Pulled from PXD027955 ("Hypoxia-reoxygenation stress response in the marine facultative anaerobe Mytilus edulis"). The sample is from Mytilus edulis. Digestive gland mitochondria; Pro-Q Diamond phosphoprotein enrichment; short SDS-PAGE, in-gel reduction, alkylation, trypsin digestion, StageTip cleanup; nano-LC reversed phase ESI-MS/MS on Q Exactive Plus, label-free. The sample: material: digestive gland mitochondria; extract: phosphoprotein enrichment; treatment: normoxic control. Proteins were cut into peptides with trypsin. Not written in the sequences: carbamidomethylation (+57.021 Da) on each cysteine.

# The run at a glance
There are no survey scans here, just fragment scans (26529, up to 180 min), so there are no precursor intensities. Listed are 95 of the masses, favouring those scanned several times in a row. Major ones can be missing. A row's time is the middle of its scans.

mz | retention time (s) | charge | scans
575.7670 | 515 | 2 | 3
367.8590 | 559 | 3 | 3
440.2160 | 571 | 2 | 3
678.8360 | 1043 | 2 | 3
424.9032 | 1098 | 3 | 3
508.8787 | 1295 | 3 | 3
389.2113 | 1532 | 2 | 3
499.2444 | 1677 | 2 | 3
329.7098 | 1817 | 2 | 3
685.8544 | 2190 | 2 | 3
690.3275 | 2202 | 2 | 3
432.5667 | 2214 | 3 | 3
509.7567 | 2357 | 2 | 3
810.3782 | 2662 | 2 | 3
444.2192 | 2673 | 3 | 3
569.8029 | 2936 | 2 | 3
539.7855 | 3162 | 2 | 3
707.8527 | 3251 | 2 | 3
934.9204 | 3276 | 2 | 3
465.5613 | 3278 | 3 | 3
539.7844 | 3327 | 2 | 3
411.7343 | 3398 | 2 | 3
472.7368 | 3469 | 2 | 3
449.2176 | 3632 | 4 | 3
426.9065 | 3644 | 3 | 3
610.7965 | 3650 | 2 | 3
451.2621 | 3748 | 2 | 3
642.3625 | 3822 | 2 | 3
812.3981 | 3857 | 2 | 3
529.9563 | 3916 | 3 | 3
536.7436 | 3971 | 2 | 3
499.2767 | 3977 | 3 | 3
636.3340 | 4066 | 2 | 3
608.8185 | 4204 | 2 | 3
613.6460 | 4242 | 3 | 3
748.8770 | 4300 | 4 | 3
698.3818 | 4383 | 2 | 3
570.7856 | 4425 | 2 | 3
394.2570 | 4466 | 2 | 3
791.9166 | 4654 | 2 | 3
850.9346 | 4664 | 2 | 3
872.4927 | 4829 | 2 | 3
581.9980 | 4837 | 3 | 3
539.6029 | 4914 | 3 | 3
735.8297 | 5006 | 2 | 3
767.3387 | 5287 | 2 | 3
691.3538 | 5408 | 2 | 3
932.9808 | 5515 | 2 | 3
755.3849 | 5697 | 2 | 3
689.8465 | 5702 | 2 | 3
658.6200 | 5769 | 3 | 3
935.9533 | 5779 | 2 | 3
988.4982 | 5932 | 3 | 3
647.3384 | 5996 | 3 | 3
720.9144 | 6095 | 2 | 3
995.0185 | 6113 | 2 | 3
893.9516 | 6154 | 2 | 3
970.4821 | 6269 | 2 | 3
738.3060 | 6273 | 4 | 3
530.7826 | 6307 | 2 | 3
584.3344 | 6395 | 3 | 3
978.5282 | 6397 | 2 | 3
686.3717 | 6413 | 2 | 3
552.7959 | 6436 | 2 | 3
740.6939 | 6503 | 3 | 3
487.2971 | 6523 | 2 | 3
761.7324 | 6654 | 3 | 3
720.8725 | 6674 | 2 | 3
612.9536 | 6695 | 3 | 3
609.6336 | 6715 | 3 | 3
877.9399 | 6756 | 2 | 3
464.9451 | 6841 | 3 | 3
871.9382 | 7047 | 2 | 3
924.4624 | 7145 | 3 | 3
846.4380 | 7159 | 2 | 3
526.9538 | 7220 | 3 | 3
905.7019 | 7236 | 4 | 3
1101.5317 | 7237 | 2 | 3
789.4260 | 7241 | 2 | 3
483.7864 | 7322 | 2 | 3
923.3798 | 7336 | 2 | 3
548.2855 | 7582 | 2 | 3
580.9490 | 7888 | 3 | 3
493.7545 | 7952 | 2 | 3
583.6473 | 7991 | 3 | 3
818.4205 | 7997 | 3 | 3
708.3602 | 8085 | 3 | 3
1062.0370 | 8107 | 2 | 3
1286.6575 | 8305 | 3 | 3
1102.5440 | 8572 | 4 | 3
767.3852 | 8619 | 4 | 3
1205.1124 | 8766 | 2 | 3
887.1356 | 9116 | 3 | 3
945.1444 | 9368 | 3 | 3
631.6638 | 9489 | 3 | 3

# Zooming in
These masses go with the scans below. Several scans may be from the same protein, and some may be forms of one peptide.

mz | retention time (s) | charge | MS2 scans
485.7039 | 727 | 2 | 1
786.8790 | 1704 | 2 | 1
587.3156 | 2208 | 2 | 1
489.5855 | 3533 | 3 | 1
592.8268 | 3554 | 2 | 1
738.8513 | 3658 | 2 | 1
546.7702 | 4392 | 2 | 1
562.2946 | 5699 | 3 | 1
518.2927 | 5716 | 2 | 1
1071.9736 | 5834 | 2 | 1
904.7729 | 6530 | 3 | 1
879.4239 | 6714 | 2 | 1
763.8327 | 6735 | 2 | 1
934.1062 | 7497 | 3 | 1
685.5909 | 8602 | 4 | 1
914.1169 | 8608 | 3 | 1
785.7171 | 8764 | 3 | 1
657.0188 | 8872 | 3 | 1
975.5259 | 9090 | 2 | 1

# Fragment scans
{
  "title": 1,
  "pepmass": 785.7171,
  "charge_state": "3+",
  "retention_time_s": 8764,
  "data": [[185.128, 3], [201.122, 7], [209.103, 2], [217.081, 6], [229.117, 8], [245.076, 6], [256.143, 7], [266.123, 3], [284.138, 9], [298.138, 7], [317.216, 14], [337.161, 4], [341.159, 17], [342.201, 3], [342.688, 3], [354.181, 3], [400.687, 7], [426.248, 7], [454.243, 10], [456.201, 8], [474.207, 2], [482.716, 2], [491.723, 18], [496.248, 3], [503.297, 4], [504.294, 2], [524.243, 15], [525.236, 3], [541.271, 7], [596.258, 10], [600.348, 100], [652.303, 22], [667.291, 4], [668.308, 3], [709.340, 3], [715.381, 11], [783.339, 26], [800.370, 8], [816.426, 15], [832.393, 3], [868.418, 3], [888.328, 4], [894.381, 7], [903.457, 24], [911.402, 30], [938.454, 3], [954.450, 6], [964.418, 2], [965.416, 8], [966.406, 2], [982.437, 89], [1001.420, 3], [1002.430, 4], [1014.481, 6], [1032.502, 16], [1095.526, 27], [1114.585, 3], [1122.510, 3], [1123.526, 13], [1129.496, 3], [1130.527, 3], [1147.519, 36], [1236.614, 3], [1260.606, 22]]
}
Matched peaks:
y3 +GIK	317.216
y4 +W	503.297
y5 +P	600.348
y6 +D	715.381
y7 +T	816.426
y8 +S	903.457
y9 +E	1032.502
y10 +D	1147.519
y11 +L	1260.606
b9	982.437
b9^2	491.723
b10 +I	1095.526
y9-18	1014.481
y10-18	1129.496
b3-18	298.138
b9-18	964.418
b9-17	965.416
b9-18^2	482.716
a9	954.450
IA internal	185.128
SI internal	201.122
ES internal	217.081
LD internal	229.117
DE internal	245.076
PW-28 internal	256.143
QH internal	266.123
PW internal	284.138
PWG internal	341.159
ILD internal	342.201
PWGI internal	454.243
Best match: DSIAAQMQHILDESTDPWGIK (prob. 0.98)
Source protein: a variant or close relative of STOM (MEDL_37492, A0A8S3T114)

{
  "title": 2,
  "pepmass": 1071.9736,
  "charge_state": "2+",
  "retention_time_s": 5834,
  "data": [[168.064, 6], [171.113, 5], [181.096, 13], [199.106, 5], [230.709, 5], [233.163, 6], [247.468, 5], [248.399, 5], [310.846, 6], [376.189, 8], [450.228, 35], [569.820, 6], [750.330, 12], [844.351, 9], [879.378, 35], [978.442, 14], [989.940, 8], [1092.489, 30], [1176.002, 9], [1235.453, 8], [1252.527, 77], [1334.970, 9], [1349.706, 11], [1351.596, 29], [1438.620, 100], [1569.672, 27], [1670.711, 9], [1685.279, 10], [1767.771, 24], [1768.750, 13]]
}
Matched peaks:
y4	450.228
y7 +NAD	750.330
y8 +E	879.378
y9 +V	978.442
y10 +N	1092.489
y11 +C	1252.527
y12 +V	1351.596
y13 +S	1438.620
y14 +M	1569.672
y15 +T	1670.711
y16 +P	1767.771
b3 +IFD	376.189
a2	233.163
PT-28 internal	171.113
PT-18 internal	181.096
PT internal	199.106
Best match: IFDPTMSVCNVENADSSTR (prob. 0.99)
Source protein: STOM (MEDL_37492, A0A8S3T114)

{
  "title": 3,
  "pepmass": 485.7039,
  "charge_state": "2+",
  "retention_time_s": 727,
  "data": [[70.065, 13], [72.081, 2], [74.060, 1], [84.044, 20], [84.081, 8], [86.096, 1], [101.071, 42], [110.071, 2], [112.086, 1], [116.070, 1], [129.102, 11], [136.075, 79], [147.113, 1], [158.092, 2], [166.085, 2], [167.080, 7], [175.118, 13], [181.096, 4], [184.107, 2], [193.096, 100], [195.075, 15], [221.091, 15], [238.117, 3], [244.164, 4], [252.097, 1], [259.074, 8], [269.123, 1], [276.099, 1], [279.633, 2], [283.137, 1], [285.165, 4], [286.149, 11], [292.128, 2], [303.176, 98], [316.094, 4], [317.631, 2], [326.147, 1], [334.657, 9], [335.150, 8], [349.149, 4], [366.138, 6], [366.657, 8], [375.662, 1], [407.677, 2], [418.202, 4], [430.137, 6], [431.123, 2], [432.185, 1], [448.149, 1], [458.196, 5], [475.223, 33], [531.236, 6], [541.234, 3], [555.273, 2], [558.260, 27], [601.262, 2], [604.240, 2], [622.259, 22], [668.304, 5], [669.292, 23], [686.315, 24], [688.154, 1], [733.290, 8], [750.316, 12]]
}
Matched peaks:
y1 +R	175.118
y2 +Q	303.176
y3 +D	418.202
y4 +G	475.223
y4^2	238.117
y5 +M[+15.9949]	622.259
y6 +Q	750.316
y6^2	375.662
b2 +GY	221.091
b3 +Q	349.149
y1-17	158.092
y2-18	285.165
y2-17	286.149
y4-17	458.196
y5-64	558.260
y6-64	686.315
y6-17	733.290
y6-18^2	366.657
b4-64	432.185
a2	193.096
QM[+15.9949] internal	276.099
YQ internal	292.128
QM[+15.9949]GD internal	448.149
imm. Q-17	84.044
imm. Q	101.071
imm. R-17	112.086
imm. Y	136.075
Best match: GYQM[+15.9949]GDQR (prob. 0.99)
Source protein: STOM (MEDL_37492, A0A8S3T114)

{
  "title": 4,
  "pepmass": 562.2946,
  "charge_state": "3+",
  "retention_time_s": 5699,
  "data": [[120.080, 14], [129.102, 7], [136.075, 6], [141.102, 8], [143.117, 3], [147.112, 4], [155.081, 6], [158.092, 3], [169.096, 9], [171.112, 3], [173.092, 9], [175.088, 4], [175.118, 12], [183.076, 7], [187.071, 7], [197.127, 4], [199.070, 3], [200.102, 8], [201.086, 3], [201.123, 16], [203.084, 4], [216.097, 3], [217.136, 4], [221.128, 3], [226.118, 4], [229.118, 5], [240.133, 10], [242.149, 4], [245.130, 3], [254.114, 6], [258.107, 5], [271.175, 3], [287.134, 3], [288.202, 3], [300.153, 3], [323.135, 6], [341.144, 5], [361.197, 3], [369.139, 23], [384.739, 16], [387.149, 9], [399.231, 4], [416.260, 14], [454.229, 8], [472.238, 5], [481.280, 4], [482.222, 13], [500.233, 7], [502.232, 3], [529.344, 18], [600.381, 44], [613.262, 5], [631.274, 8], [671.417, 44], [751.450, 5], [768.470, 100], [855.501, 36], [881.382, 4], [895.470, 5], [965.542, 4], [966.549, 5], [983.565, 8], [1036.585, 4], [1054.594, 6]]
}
Matched peaks:
y1 +R	175.118
y2 +L	288.202
y3 +Q	416.260
y4 +I	529.344
y5 +A	600.381
y6 +A	671.417
y7 +P	768.470
y7^2	384.739
y8 +S	855.501
y9 +Q	983.565
y10 +A	1054.594
b2 +EA	201.086
b4 +AD	387.149
b5 +I	500.233
b6 +M	631.274
y1-17	158.092
y2-17	271.175
y3-17	399.231
y7-17	751.450
y9-18	965.542
y10-18	1036.585
b2-18	183.076
b3-18	254.114
b4-18	369.139
b5-18	482.222
b6-18	613.262
a2	173.092
a5	472.238
PA-28 internal	141.102
PA internal	169.096
MA-28 internal	175.088
AD internal	187.071
AQ internal	200.102
DI-28 internal	201.123
MA internal	203.084
QS internal	216.097
IM-28 internal	217.136
DI internal	229.118
PAA internal	240.133
IQ internal	242.149
IM internal	245.130
AAD internal	258.107
AQS internal	287.134
ADI internal	300.153
Best match: EAADIMAQSPAAIQLR (prob. 0.99)
Source protein: STOM (MEDL_37492, A0A8S3T114)

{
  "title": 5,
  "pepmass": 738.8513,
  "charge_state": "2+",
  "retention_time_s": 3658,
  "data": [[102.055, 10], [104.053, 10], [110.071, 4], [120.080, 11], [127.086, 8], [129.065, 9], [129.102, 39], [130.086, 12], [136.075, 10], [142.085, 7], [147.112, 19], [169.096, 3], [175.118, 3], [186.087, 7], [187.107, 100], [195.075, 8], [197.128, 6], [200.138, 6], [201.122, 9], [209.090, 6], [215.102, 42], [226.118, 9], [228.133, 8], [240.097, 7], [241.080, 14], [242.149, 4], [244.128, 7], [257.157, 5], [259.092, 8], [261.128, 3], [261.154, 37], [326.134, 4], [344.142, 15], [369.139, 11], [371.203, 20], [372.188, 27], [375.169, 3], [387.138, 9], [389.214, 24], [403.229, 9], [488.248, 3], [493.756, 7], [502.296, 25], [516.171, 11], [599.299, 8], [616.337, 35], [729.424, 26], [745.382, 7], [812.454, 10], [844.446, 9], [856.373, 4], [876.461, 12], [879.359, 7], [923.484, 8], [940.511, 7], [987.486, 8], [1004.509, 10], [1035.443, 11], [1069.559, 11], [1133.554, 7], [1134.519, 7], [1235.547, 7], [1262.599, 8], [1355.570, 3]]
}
Matched peaks:
y1 +K	147.112
y2 +N	261.154
y3 +Q	389.214
y4 +I	502.296
y5 +N	616.337
y6 +L	729.424
y7 +M[+15.9949]	876.461
y8 +Q	1004.509
y9 +E	1133.554
y10 +E	1262.599
b2 +DV	215.102
b3 +E	344.142
y1-18	129.102
y1-17	130.086
y2-17	244.128
y3-18	371.203
y3-17	372.188
y7-64	812.454
y8-64	940.511
y8-17	987.486
y9-64	1069.559
b3-18	326.134
a2	187.107
LN-28 internal	200.138
LN internal	228.133
EE-18 internal	241.080
IQ internal	242.149
EE internal	259.092
M[+15.9949]L internal	261.128
M[+15.9949]LN internal	375.169
M[+15.9949]LNI internal	488.248
imm. E	102.055
imm. M	104.053
Best match: DVEEQM[+15.9949]LNIQNK (prob. 0.99)
Source protein: Tubulin beta chain (MEDL_7407, A0A8S3QAI2)

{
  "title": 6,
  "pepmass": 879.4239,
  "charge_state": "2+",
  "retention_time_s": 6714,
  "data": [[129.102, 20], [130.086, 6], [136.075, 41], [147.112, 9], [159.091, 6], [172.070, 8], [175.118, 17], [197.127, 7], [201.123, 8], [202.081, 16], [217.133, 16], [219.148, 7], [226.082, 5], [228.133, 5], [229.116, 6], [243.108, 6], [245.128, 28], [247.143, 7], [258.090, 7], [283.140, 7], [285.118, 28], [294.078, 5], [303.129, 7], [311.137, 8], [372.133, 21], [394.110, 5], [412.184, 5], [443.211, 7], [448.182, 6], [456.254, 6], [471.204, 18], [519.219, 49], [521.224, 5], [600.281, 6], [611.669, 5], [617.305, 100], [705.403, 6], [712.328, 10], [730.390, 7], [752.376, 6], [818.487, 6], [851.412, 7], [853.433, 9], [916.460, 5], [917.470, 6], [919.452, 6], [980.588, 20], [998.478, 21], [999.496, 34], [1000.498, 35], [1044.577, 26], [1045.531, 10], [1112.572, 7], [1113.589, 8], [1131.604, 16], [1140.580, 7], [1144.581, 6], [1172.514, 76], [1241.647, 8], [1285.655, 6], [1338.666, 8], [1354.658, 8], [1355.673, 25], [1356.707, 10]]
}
Matched peaks:
y1 +K	147.112
y5	617.305
y6 +I	730.390
y7 +W	916.460
y9 +VE	1144.581
b2 +NS	202.081
b3 +T	303.129
b6 +YFV	712.328
y1-18	129.102
y1-17	130.086
y5-17	600.281
b3-18	285.118
b4-18	448.182
PCN internal	372.133
TYF internal	412.184
PCNV internal	471.204
imm. Y	136.075
imm. W	159.091
y7 13C	917.470
Best match: NSTYFVEWIPCNVK isolated at M+1 (prob. 0.99)
Source protein: Tubulin beta chain (MEDL_7407, A0A8S3QAI2)

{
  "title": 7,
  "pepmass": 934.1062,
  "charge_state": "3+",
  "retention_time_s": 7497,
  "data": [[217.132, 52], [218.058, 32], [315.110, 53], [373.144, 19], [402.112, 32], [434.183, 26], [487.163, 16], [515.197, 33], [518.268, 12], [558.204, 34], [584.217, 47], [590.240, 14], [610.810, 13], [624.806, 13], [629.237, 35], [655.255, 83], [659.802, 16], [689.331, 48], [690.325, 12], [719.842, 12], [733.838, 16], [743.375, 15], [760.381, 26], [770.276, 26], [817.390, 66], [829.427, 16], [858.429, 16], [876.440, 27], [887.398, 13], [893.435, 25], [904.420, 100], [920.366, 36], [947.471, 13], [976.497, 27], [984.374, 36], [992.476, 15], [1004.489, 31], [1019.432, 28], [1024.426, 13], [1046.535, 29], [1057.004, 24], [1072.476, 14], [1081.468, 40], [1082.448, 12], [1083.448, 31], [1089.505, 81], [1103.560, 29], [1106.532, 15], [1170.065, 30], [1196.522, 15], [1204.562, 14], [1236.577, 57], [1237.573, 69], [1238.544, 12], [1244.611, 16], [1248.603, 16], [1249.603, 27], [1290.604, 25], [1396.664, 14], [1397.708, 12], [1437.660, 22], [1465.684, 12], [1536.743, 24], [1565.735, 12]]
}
Matched peaks:
y4	518.268
y6 +GN	689.331
y7 +A	760.381
y8 +G	817.390
y9 +S	904.420
y11 +GQ	1089.505
y12 +F	1236.577
y22^2	1170.065
b2 +CG	218.058
b3 +P	315.110
b6 +FGA	590.240
b9 +VFR	992.476
b11 +PD	1204.562
b12^2 +N	659.802
b13 +F	1465.684
y9-17	887.398
y11-17	1072.476
a13	1437.660
y12 13C	1237.573
Best match: CGPFGAVFRPDNFVFGQSGAGNNWAK (prob. 0.99)
Source protein: Tubulin beta chain (MEDL_7407, A0A8S3QAI2)

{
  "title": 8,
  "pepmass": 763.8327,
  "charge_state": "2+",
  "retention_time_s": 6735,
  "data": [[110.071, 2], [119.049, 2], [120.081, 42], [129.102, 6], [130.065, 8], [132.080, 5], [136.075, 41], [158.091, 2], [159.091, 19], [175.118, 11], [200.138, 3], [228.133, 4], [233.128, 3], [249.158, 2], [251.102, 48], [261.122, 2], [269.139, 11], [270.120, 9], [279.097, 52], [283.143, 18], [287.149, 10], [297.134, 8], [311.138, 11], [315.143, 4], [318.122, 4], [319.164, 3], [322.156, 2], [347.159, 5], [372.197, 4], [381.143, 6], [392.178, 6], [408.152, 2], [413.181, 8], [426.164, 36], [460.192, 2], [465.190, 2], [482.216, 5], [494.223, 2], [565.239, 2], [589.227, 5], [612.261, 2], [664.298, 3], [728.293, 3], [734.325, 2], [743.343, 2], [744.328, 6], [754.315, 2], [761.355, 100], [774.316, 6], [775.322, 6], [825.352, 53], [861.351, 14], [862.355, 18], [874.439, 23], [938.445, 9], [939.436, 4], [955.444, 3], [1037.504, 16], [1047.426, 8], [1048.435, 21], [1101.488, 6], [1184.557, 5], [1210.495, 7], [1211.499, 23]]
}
Matched peaks:
y1 +R	175.118
y2 +M[+15.9949]	322.156
y4 +EN	565.239
y5 +Y	728.293
y6 +P	825.352
y6^2	413.181
y7 +L	938.445
y8 +Y	1101.488
b2 +DY	279.097
b3 +F	426.164
b4 +Y	589.227
y1-17	158.091
y3-64	372.197
y5-64	664.298
y6-64	761.355
y7-64	874.439
y8-64	1037.504
b3-18	408.152
a2	251.102
PY-28 internal	233.128
PY internal	261.122
YF-28 internal	283.143
YF internal	311.138
imm. F	120.081
imm. Y	136.075
Best match: DYFYLPYENM[+15.9949]R (prob. 0.99)
Source protein: E1.1.1.30 (MEDL_3187, A0A8S3PUW0)
Probably co-isolated: QWYWSYEFCR (2+, m/z 762.82): b2 315.143, y3 482.216, y5 774.316, y6 861.351, y7 1047.426, y8 1210.495

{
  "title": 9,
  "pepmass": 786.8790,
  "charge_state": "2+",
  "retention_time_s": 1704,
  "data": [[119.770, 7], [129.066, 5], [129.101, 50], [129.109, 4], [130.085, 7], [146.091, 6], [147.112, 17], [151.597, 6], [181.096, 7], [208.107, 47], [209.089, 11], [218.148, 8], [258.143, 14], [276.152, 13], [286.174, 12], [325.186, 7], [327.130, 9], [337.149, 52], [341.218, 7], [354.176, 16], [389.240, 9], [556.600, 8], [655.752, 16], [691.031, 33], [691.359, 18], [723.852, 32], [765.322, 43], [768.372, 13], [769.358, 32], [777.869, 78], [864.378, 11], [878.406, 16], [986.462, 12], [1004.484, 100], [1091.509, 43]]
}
Matched peaks:
y1 +K	147.112
y2 +E	276.152
y3 +L	389.240
y6 +NST	691.359
y9 +PTD	1004.484
y10 +S	1091.509
b3 +QPQ	354.176
y1-18	129.101
y1-17	130.085
y2-18	258.143
b2-18	208.107
b2-17	209.089
b3-17	337.149
b8-18	864.378
precursor-18^2	777.869
Best match: QPQQSPTDNSTLEK (prob. 0.99)
Source protein: EXOC3 (MEDL_55763, A0A8S3UBG7)

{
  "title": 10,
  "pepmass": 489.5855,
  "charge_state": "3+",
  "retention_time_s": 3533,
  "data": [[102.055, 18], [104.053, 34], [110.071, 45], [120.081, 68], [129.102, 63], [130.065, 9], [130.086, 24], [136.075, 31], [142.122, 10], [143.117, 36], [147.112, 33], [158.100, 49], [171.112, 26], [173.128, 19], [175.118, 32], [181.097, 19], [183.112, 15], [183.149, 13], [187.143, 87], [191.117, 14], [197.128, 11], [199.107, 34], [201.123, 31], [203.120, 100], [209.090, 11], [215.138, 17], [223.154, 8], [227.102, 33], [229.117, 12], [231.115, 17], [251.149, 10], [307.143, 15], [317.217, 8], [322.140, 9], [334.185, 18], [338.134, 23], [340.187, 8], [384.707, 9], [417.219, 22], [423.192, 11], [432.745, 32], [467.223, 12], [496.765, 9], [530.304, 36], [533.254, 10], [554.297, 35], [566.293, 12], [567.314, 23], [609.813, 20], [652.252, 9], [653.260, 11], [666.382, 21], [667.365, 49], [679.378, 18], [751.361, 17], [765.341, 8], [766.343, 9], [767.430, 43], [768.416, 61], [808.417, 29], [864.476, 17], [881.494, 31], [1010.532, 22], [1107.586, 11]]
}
Matched peaks:
y1 +R	175.118
y3 +NQ	417.219
y4 +L	530.304
y5 +H	667.365
y5^2	334.185
y6 +T	768.416
y6^2	384.707
y7 +L	881.494
y8 +E	1010.532
y9 +P	1107.586
y9^2	554.297
b2 +MV	231.115
y7-17	864.476
y8-18^2	496.765
y10-18^2	609.813
a2	203.120
PEL internal	340.187
imm. E	102.055
imm. M	104.053
imm. H	110.071
Best match: MVEPELTHLNQR (prob. 0.99)
Source protein: Uncharacterized protein (MEDL_57122, A0A8S3UMH7)

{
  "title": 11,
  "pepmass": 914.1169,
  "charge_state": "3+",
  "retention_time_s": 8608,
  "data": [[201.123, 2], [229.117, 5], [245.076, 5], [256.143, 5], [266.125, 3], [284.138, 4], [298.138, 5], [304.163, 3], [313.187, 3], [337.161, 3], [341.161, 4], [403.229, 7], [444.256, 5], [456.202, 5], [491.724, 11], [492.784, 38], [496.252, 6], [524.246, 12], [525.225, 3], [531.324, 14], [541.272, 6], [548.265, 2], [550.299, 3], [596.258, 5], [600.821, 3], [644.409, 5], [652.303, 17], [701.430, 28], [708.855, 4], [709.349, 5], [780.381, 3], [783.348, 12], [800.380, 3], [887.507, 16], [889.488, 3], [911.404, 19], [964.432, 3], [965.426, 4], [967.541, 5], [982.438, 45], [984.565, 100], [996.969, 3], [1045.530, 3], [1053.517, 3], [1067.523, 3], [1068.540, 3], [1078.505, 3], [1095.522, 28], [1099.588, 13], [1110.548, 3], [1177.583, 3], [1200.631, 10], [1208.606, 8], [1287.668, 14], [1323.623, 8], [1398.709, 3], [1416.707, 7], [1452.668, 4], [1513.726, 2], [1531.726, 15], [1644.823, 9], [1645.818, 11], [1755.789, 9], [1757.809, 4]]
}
Matched peaks:
y2 +ER	304.163
y3 +V	403.229
y4 +K	531.324
y5 +I	644.409
y6 +G	701.430
y7 +W	887.507
y7^2	444.256
y8 +P	984.565
y8^2	492.784
y9 +D	1099.588
y9^2	550.299
y10 +T	1200.631
y10^2	600.821
y11 +S	1287.668
y12 +E	1416.707
y12^2	708.855
y13 +D	1531.726
y14 +L	1644.823
b9	982.438
b9^2	491.724
b10 +I	1095.522
b10^2	548.265
b11 +L	1208.606
b12 +D	1323.623
b13 +E	1452.668
b16 +STD	1755.789
y8-17	967.541
y12-18	1398.709
y13-18	1513.726
y18-18^2	1068.540
b3-18	298.138
b9-18	964.432
b10-17	1078.505
a10	1067.523
SI internal	201.123
LD internal	229.117
DE internal	245.076
PW-28 internal	256.143
QH internal	266.125
PW internal	284.138
PWG internal	341.161
QMQH internal	525.225
b9-18 13C	965.426
y14 13C	1645.818
Best match: DSIAAQMQHILDESTDPWGIKVER isolated at M+1 (prob. 0.98)
Source protein: a variant or close relative of STOM (MEDL_37492, A0A8S3T114)

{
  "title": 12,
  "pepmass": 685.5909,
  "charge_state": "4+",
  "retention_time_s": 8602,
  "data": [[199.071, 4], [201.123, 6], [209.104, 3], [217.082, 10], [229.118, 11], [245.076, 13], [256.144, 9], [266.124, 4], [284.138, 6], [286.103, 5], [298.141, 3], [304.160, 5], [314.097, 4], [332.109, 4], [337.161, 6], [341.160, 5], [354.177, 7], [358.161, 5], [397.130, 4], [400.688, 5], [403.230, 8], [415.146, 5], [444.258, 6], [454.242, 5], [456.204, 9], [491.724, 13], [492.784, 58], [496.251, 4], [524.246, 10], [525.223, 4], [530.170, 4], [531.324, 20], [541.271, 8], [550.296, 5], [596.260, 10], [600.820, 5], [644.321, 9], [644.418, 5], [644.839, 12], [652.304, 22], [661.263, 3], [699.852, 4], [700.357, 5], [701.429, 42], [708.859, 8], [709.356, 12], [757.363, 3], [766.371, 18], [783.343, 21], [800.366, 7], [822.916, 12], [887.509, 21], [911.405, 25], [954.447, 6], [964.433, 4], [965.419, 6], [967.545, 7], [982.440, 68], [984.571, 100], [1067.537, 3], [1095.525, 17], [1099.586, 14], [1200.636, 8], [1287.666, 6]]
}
Compared with scan 1, this peptide measures about 384.21 Da heavier. Shared peaks include scan 1's b9, b9^2 and b10. Shifted by that mass: scan 1's y3 to 701.429 (y6 here), y4 to 887.509 (y7 here), y6 to 1099.586 (y9 here), y7 to 1200.636 (y10 here), y8 to 1287.666 (y11 here).
Matched peaks:
y2 +ER	304.160
y3 +V	403.230
y4 +K	531.324
y6 +GI	701.429
y7 +W	887.509
y7^2	444.258
y8^2 +P	492.784
y9 +D	1099.586
y9^2	550.296
y10 +T	1200.636
y10^2	600.820
y11 +S	1287.666
y12^2 +E	708.859
y13^2 +D	766.371
y14^2 +L	822.916
b9	982.440
b9^2	491.724
b10 +I	1095.525
y12-18^2	699.852
y13-18^2	757.363
b3-18	298.141
b9-18	964.433
b9-17	965.419
a9	954.447
ES-18 internal	199.071
SI internal	201.123
ES internal	217.082
LD internal	229.118
DE internal	245.076
PW-28 internal	256.144
QH internal	266.124
PW internal	284.138
DES-18 internal	314.097
DES internal	332.109
PWG internal	341.160
LDE internal	358.161
PWGI internal	454.242
QMQH internal	525.223
y12-18^2 13C	700.357
y12^2 13C	709.356
Best match: DSIAAQMQHILDESTDPWGIKVER (prob. 0.98)
Source protein: a variant or close relative of STOM (MEDL_37492, A0A8S3T114)

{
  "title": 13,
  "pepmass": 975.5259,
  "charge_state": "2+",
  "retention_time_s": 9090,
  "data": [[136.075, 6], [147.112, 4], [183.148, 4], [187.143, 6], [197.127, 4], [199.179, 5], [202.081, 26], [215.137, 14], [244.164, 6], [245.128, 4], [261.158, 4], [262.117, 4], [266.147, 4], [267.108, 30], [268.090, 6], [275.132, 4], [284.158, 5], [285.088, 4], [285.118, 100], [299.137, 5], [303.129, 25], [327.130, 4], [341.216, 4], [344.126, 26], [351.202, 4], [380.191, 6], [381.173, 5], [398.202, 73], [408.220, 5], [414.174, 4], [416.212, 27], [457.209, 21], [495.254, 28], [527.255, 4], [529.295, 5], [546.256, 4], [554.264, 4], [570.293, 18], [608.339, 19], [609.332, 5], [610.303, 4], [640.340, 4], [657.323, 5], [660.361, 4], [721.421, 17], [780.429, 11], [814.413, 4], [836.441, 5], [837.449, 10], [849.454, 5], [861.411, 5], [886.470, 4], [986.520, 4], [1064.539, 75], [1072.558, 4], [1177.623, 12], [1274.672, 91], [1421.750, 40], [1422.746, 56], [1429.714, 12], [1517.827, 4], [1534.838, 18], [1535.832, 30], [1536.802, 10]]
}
Matched peaks:
y1 +K	147.112
y3 +FG	351.202
y4 +G	408.220
y5 +S	495.254
y6 +L	608.339
y7 +L	721.421
y8 +D	836.441
y10 +PM	1064.539
y11 +L	1177.623
y12 +P	1274.672
y13 +F	1421.750
y14 +I	1534.838
b2 +NS	202.081
b3 +T	303.129
b4 +I	416.212
b5 +I	529.295
b3-18	285.118
b4-18	398.202
a3	275.132
TI-28 internal	187.143
TI-18 internal	197.127
TI internal	215.137
FP internal	245.128
IF internal	261.158
GFG internal	262.117
PMD internal	344.126
LPMD internal	457.209
PLPMD internal	554.264
PMDLL internal	570.293
PMDLLS internal	657.323
y13 13C	1422.746
y14 13C	1535.832
Best match: NSTIIFPLPMDLLSGFGK (prob. 0.99)
Source protein: STOM (MEDL_37492, A0A8S3T114)

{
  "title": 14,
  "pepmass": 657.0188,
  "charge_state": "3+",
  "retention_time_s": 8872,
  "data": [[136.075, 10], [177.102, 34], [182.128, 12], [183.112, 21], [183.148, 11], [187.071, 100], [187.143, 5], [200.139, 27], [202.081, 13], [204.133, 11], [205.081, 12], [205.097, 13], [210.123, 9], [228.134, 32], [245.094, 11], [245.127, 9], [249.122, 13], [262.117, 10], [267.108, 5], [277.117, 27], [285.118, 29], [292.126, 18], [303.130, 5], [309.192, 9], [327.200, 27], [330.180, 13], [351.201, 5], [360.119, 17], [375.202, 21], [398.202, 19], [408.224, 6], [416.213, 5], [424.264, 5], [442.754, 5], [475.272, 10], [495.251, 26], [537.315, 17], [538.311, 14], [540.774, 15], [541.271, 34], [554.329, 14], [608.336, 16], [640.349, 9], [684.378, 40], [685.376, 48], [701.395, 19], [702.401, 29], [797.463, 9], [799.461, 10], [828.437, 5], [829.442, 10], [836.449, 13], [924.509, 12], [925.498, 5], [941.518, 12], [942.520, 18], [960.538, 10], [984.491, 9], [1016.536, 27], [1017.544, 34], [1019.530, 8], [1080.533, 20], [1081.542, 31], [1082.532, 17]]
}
Matched peaks:
y2 +GK	204.133
y3 +F	351.201
y4 +G	408.224
y5 +S	495.251
y6 +L	608.336
y8 +DL	836.449
y10 +PM[+15.9949]	1080.533
y10^2	540.774
b2 +NS	202.081
b3 +T	303.130
b4 +I	416.213
y10-64	1016.536
b3-18	285.118
b4-18	398.202
y10^2 13C	541.271
y10-64 13C	1017.544
y10 13C	1081.542
Best match: NSTIIFPLPM[+15.9949]DLLSGFGK isolated at M+3 (prob. 0.98)
Source protein: STOM (MEDL_37492, A0A8S3T114)

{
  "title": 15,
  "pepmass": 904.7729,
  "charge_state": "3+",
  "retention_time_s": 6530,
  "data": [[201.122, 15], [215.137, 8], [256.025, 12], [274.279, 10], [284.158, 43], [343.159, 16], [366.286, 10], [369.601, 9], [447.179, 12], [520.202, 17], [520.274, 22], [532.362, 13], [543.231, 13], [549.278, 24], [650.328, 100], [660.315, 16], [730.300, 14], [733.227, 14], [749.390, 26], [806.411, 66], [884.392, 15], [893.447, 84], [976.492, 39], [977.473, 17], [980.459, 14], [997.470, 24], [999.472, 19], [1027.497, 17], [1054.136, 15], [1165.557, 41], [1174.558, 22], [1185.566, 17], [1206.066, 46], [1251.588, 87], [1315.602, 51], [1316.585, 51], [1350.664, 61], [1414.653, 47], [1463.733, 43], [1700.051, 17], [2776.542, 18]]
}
Matched peaks:
y4	549.278
y5 +T	650.328
y6 +V	749.390
y7 +G	806.411
y8 +S	893.447
y12	1315.602
y13 +V	1414.653
y22^2	1206.066
b2 +LS	201.122
b11	1185.566
y12-64	1251.588
y13-64	1350.664
b3-18	284.158
DLN internal	343.159
PSYGD internal	520.202
Best match: LSTPSYGDLNHLVSSTM[+15.9949]SGVTTCLR (prob. 0.90)
Source protein: Tubulin beta chain (MEDL_7407, A0A8S3QAI2)

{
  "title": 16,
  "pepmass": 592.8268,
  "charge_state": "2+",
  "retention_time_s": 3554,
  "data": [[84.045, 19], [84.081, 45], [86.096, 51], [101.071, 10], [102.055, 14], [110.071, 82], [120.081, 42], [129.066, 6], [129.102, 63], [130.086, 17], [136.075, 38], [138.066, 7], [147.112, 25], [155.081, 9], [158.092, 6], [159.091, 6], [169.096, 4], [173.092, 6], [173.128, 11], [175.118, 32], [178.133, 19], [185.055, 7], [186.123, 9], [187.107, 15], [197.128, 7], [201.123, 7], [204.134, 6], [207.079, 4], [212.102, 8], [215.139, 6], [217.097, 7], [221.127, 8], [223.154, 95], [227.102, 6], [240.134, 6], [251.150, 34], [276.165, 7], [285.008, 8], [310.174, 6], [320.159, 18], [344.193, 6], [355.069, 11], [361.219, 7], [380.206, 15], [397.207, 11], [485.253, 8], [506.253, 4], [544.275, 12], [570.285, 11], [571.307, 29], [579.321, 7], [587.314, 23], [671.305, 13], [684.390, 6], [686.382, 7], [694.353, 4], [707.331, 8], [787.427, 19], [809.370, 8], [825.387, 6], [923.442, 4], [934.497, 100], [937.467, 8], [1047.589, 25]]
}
Matched peaks:
y1 +R	175.118
y3 +SV	361.219
y5 +PE	587.314
y6 +V	686.382
y7 +T	787.427
y8 +F	934.497
y9 +I	1047.589
b2 +HI	251.150
y1-17	158.092
y3-17	344.193
y5-17	570.285
b3-18	380.206
a2	223.154
SV-18 internal	169.096
TV-28 internal	173.128
SV internal	187.107
VP internal	197.128
TV internal	201.123
PE internal	227.102
imm. E-18	84.045
imm. L/I	86.096
imm. E	102.055
imm. H	110.071
imm. F	120.081
Best match: HIFTVPESVR (prob. 0.99)
Source protein: EXOC3 (MEDL_55763, A0A8S3UBG7)

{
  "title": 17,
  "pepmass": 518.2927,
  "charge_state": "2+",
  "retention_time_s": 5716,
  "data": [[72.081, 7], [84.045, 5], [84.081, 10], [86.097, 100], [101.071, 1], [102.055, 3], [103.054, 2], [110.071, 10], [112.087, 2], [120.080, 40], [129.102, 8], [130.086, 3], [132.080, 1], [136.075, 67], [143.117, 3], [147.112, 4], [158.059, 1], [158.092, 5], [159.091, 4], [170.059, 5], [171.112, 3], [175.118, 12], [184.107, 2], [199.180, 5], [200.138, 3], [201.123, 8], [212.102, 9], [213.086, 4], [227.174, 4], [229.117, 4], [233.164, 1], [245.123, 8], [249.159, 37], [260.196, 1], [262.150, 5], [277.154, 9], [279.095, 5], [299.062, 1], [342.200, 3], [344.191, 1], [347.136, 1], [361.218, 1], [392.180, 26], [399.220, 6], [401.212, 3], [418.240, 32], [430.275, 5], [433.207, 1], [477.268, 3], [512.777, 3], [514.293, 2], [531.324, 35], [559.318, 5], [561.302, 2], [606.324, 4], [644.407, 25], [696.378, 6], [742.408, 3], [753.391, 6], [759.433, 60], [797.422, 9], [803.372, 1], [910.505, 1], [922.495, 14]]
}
Matched peaks:
y1 +R	175.118
y2 +S	262.150
y3 +V	361.218
y4 +G	418.240
y5 +L	531.324
y6 +I	644.407
y7 +D	759.433
y8 +Y	922.495
b2 +LY	277.154
b3 +D	392.180
y1-17	158.092
y2-17	245.123
y3-17	344.191
y4-17	401.212
y5-17	514.293
y7-17	742.408
a2	249.159
LG-28 internal	143.117
LG internal	171.112
IL-28 internal	199.180
DI-28 internal	201.123
IL internal	227.174
DI internal	229.117
YD internal	279.095
DIL internal	342.200
DILG internal	399.220
imm. V	72.081
imm. L/I	86.097
imm. R-17	112.087
imm. Y	136.075
Best match: LYDILGVSR (prob. 0.99)
Source protein: DNAJA2 (MEDL_25368, A0A8S3RRR5)

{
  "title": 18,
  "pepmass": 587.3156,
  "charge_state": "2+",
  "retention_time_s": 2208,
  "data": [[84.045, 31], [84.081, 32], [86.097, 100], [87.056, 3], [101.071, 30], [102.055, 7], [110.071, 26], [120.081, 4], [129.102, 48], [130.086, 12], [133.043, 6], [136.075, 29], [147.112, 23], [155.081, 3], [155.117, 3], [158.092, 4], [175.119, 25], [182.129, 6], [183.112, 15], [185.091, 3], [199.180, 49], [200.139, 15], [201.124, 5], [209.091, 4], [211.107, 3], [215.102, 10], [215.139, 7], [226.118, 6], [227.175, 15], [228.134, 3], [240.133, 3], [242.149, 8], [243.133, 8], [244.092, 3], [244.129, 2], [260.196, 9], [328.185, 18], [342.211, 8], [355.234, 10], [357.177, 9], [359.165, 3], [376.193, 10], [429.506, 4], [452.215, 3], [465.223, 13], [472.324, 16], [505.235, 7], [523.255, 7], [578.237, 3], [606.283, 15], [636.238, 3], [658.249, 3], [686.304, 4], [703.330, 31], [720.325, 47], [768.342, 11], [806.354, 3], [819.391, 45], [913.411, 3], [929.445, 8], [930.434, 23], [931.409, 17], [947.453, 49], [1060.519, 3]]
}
Matched peaks:
y1 +R	175.119
y3 +NS	376.193
y4 +E	505.235
y5 +T	606.283
y6 +N	720.325
y7 +V	819.391
y8 +Q	947.453
b2 +LI	227.175
b3 +Q	355.234
y1-17	158.092
y3-17	359.165
y8-18	929.445
y8-17	930.434
y8-18^2	465.223
a2	199.180
QV-28 internal	200.139
QV internal	228.134
IQ internal	242.149
EN internal	244.092
imm. E-18	84.045
imm. L/I	86.097
imm. N	87.056
imm. Q	101.071
imm. E	102.055
Best match: LIQVNTENSR (prob. 0.99)
Source protein: EXOC3 (MEDL_55763, A0A8S3UBG7)

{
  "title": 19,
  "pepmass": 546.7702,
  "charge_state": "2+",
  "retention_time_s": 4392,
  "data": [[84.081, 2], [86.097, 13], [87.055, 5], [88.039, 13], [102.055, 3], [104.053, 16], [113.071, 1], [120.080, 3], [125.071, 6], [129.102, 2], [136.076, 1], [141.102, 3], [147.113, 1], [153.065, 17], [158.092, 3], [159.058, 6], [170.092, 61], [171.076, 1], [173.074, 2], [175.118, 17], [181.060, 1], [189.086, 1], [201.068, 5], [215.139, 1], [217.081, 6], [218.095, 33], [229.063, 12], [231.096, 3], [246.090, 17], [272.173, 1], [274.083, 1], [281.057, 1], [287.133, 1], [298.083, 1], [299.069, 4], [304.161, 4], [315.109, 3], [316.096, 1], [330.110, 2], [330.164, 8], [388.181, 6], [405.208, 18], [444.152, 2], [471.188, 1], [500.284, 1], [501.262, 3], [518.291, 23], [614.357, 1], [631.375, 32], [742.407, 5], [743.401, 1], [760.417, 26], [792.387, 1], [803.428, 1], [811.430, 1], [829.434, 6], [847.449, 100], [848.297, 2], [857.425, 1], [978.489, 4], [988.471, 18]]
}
Matched peaks:
y1 +R	175.118
y2 +E	304.161
y3 +T	405.208
y4 +L	518.291
y5 +L	631.375
y6 +E	760.417
y7 +S	847.449
y8 +M	978.489
b2 +NM	246.090
y1-17	158.092
y2-17	287.133
y3-17	388.181
y4-18	500.284
y4-17	501.262
y6-18	742.407
y7-18	829.434
b2-17	229.063
b3-18	315.109
b3-17	316.096
b4-18	444.152
a1	87.055
a2	218.095
SE-28 internal	189.086
LT internal	215.139
SE internal	217.081
TE internal	231.096
SEL internal	330.164
imm. L/I	86.097
imm. E	102.055
imm. M	104.053
Best match: NMSELLTER (prob. 0.99)
Source protein: STOM (MEDL_37492, A0A8S3T114)

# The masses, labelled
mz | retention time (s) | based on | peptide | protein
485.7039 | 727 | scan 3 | GYQM[+15.9949]GDQR | STOM (A0A8S3T114)
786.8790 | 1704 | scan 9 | QPQQSPTDNSTLEK | EXOC3 (A0A8S3UBG7)
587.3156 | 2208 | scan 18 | LIQVNTENSR | EXOC3 (A0A8S3UBG7)
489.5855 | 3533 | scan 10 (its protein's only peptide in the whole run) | MVEPELTHLNQR | Uncharacterized protein (A0A8S3UMH7) (rests on one peptide)
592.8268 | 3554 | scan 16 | HIFTVPESVR | EXOC3 (A0A8S3UBG7)
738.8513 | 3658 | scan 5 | DVEEQM[+15.9949]LNIQNK | Tubulin beta chain (A0A8S3QAI2)
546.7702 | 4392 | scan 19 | NMSELLTER | STOM (A0A8S3T114)
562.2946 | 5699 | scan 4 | EAADIMAQSPAAIQLR | STOM (A0A8S3T114)
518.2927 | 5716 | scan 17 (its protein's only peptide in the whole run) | LYDILGVSR | DNAJA2 (A0A8S3RRR5) (rests on one peptide)
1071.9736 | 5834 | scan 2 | IFDPTMSVCNVENADSSTR | STOM (A0A8S3T114)
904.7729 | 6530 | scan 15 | LSTPSYGDLNHLVSSTM[+15.9949]SGVTTCLR | Tubulin beta chain (A0A8S3QAI2)
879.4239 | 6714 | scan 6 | NSTYFVEWIPCNVK isolated at M+1 | Tubulin beta chain (A0A8S3QAI2)
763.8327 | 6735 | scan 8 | DYFYLPYENM[+15.9949]R | E1.1.1.30 (A0A8S3PUW0)
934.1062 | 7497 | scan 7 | CGPFGAVFRPDNFVFGQSGAGNNWAK | Tubulin beta chain (A0A8S3QAI2)
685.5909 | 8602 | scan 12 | DSIAAQMQHILDESTDPWGIKVER | a variant or close relative of STOM (A0A8S3T114)
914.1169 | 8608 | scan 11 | DSIAAQMQHILDESTDPWGIKVER isolated at M+1 | a variant or close relative of STOM (A0A8S3T114)
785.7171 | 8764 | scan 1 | DSIAAQMQHILDESTDPWGIK | a variant or close relative of STOM (A0A8S3T114)
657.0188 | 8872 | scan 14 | NSTIIFPLPM[+15.9949]DLLSGFGK isolated at M+3 | STOM (A0A8S3T114)
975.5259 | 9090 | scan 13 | NSTIIFPLPMDLLSGFGK | STOM (A0A8S3T114)

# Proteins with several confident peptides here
- Scans 1, 2, 3, 4, 11, 12, 13, 14 and 19: 7 peptides of STOM (MEDL_37492, A0A8S3T114) or of its close relatives.
- Scans 5, 6, 7 and 15: 4 peptides of Tubulin beta chain (MEDL_7407, A0A8S3QAI2). These scans cover residues 78-103, 217-241 and 325-350 of its 449 residues.
- Scans 9, 16 and 18: 3 peptides of EXOC3 (MEDL_55763, A0A8S3UBG7). These scans cover residues 104-113, 126-135 and 170-183 of its 745 residues.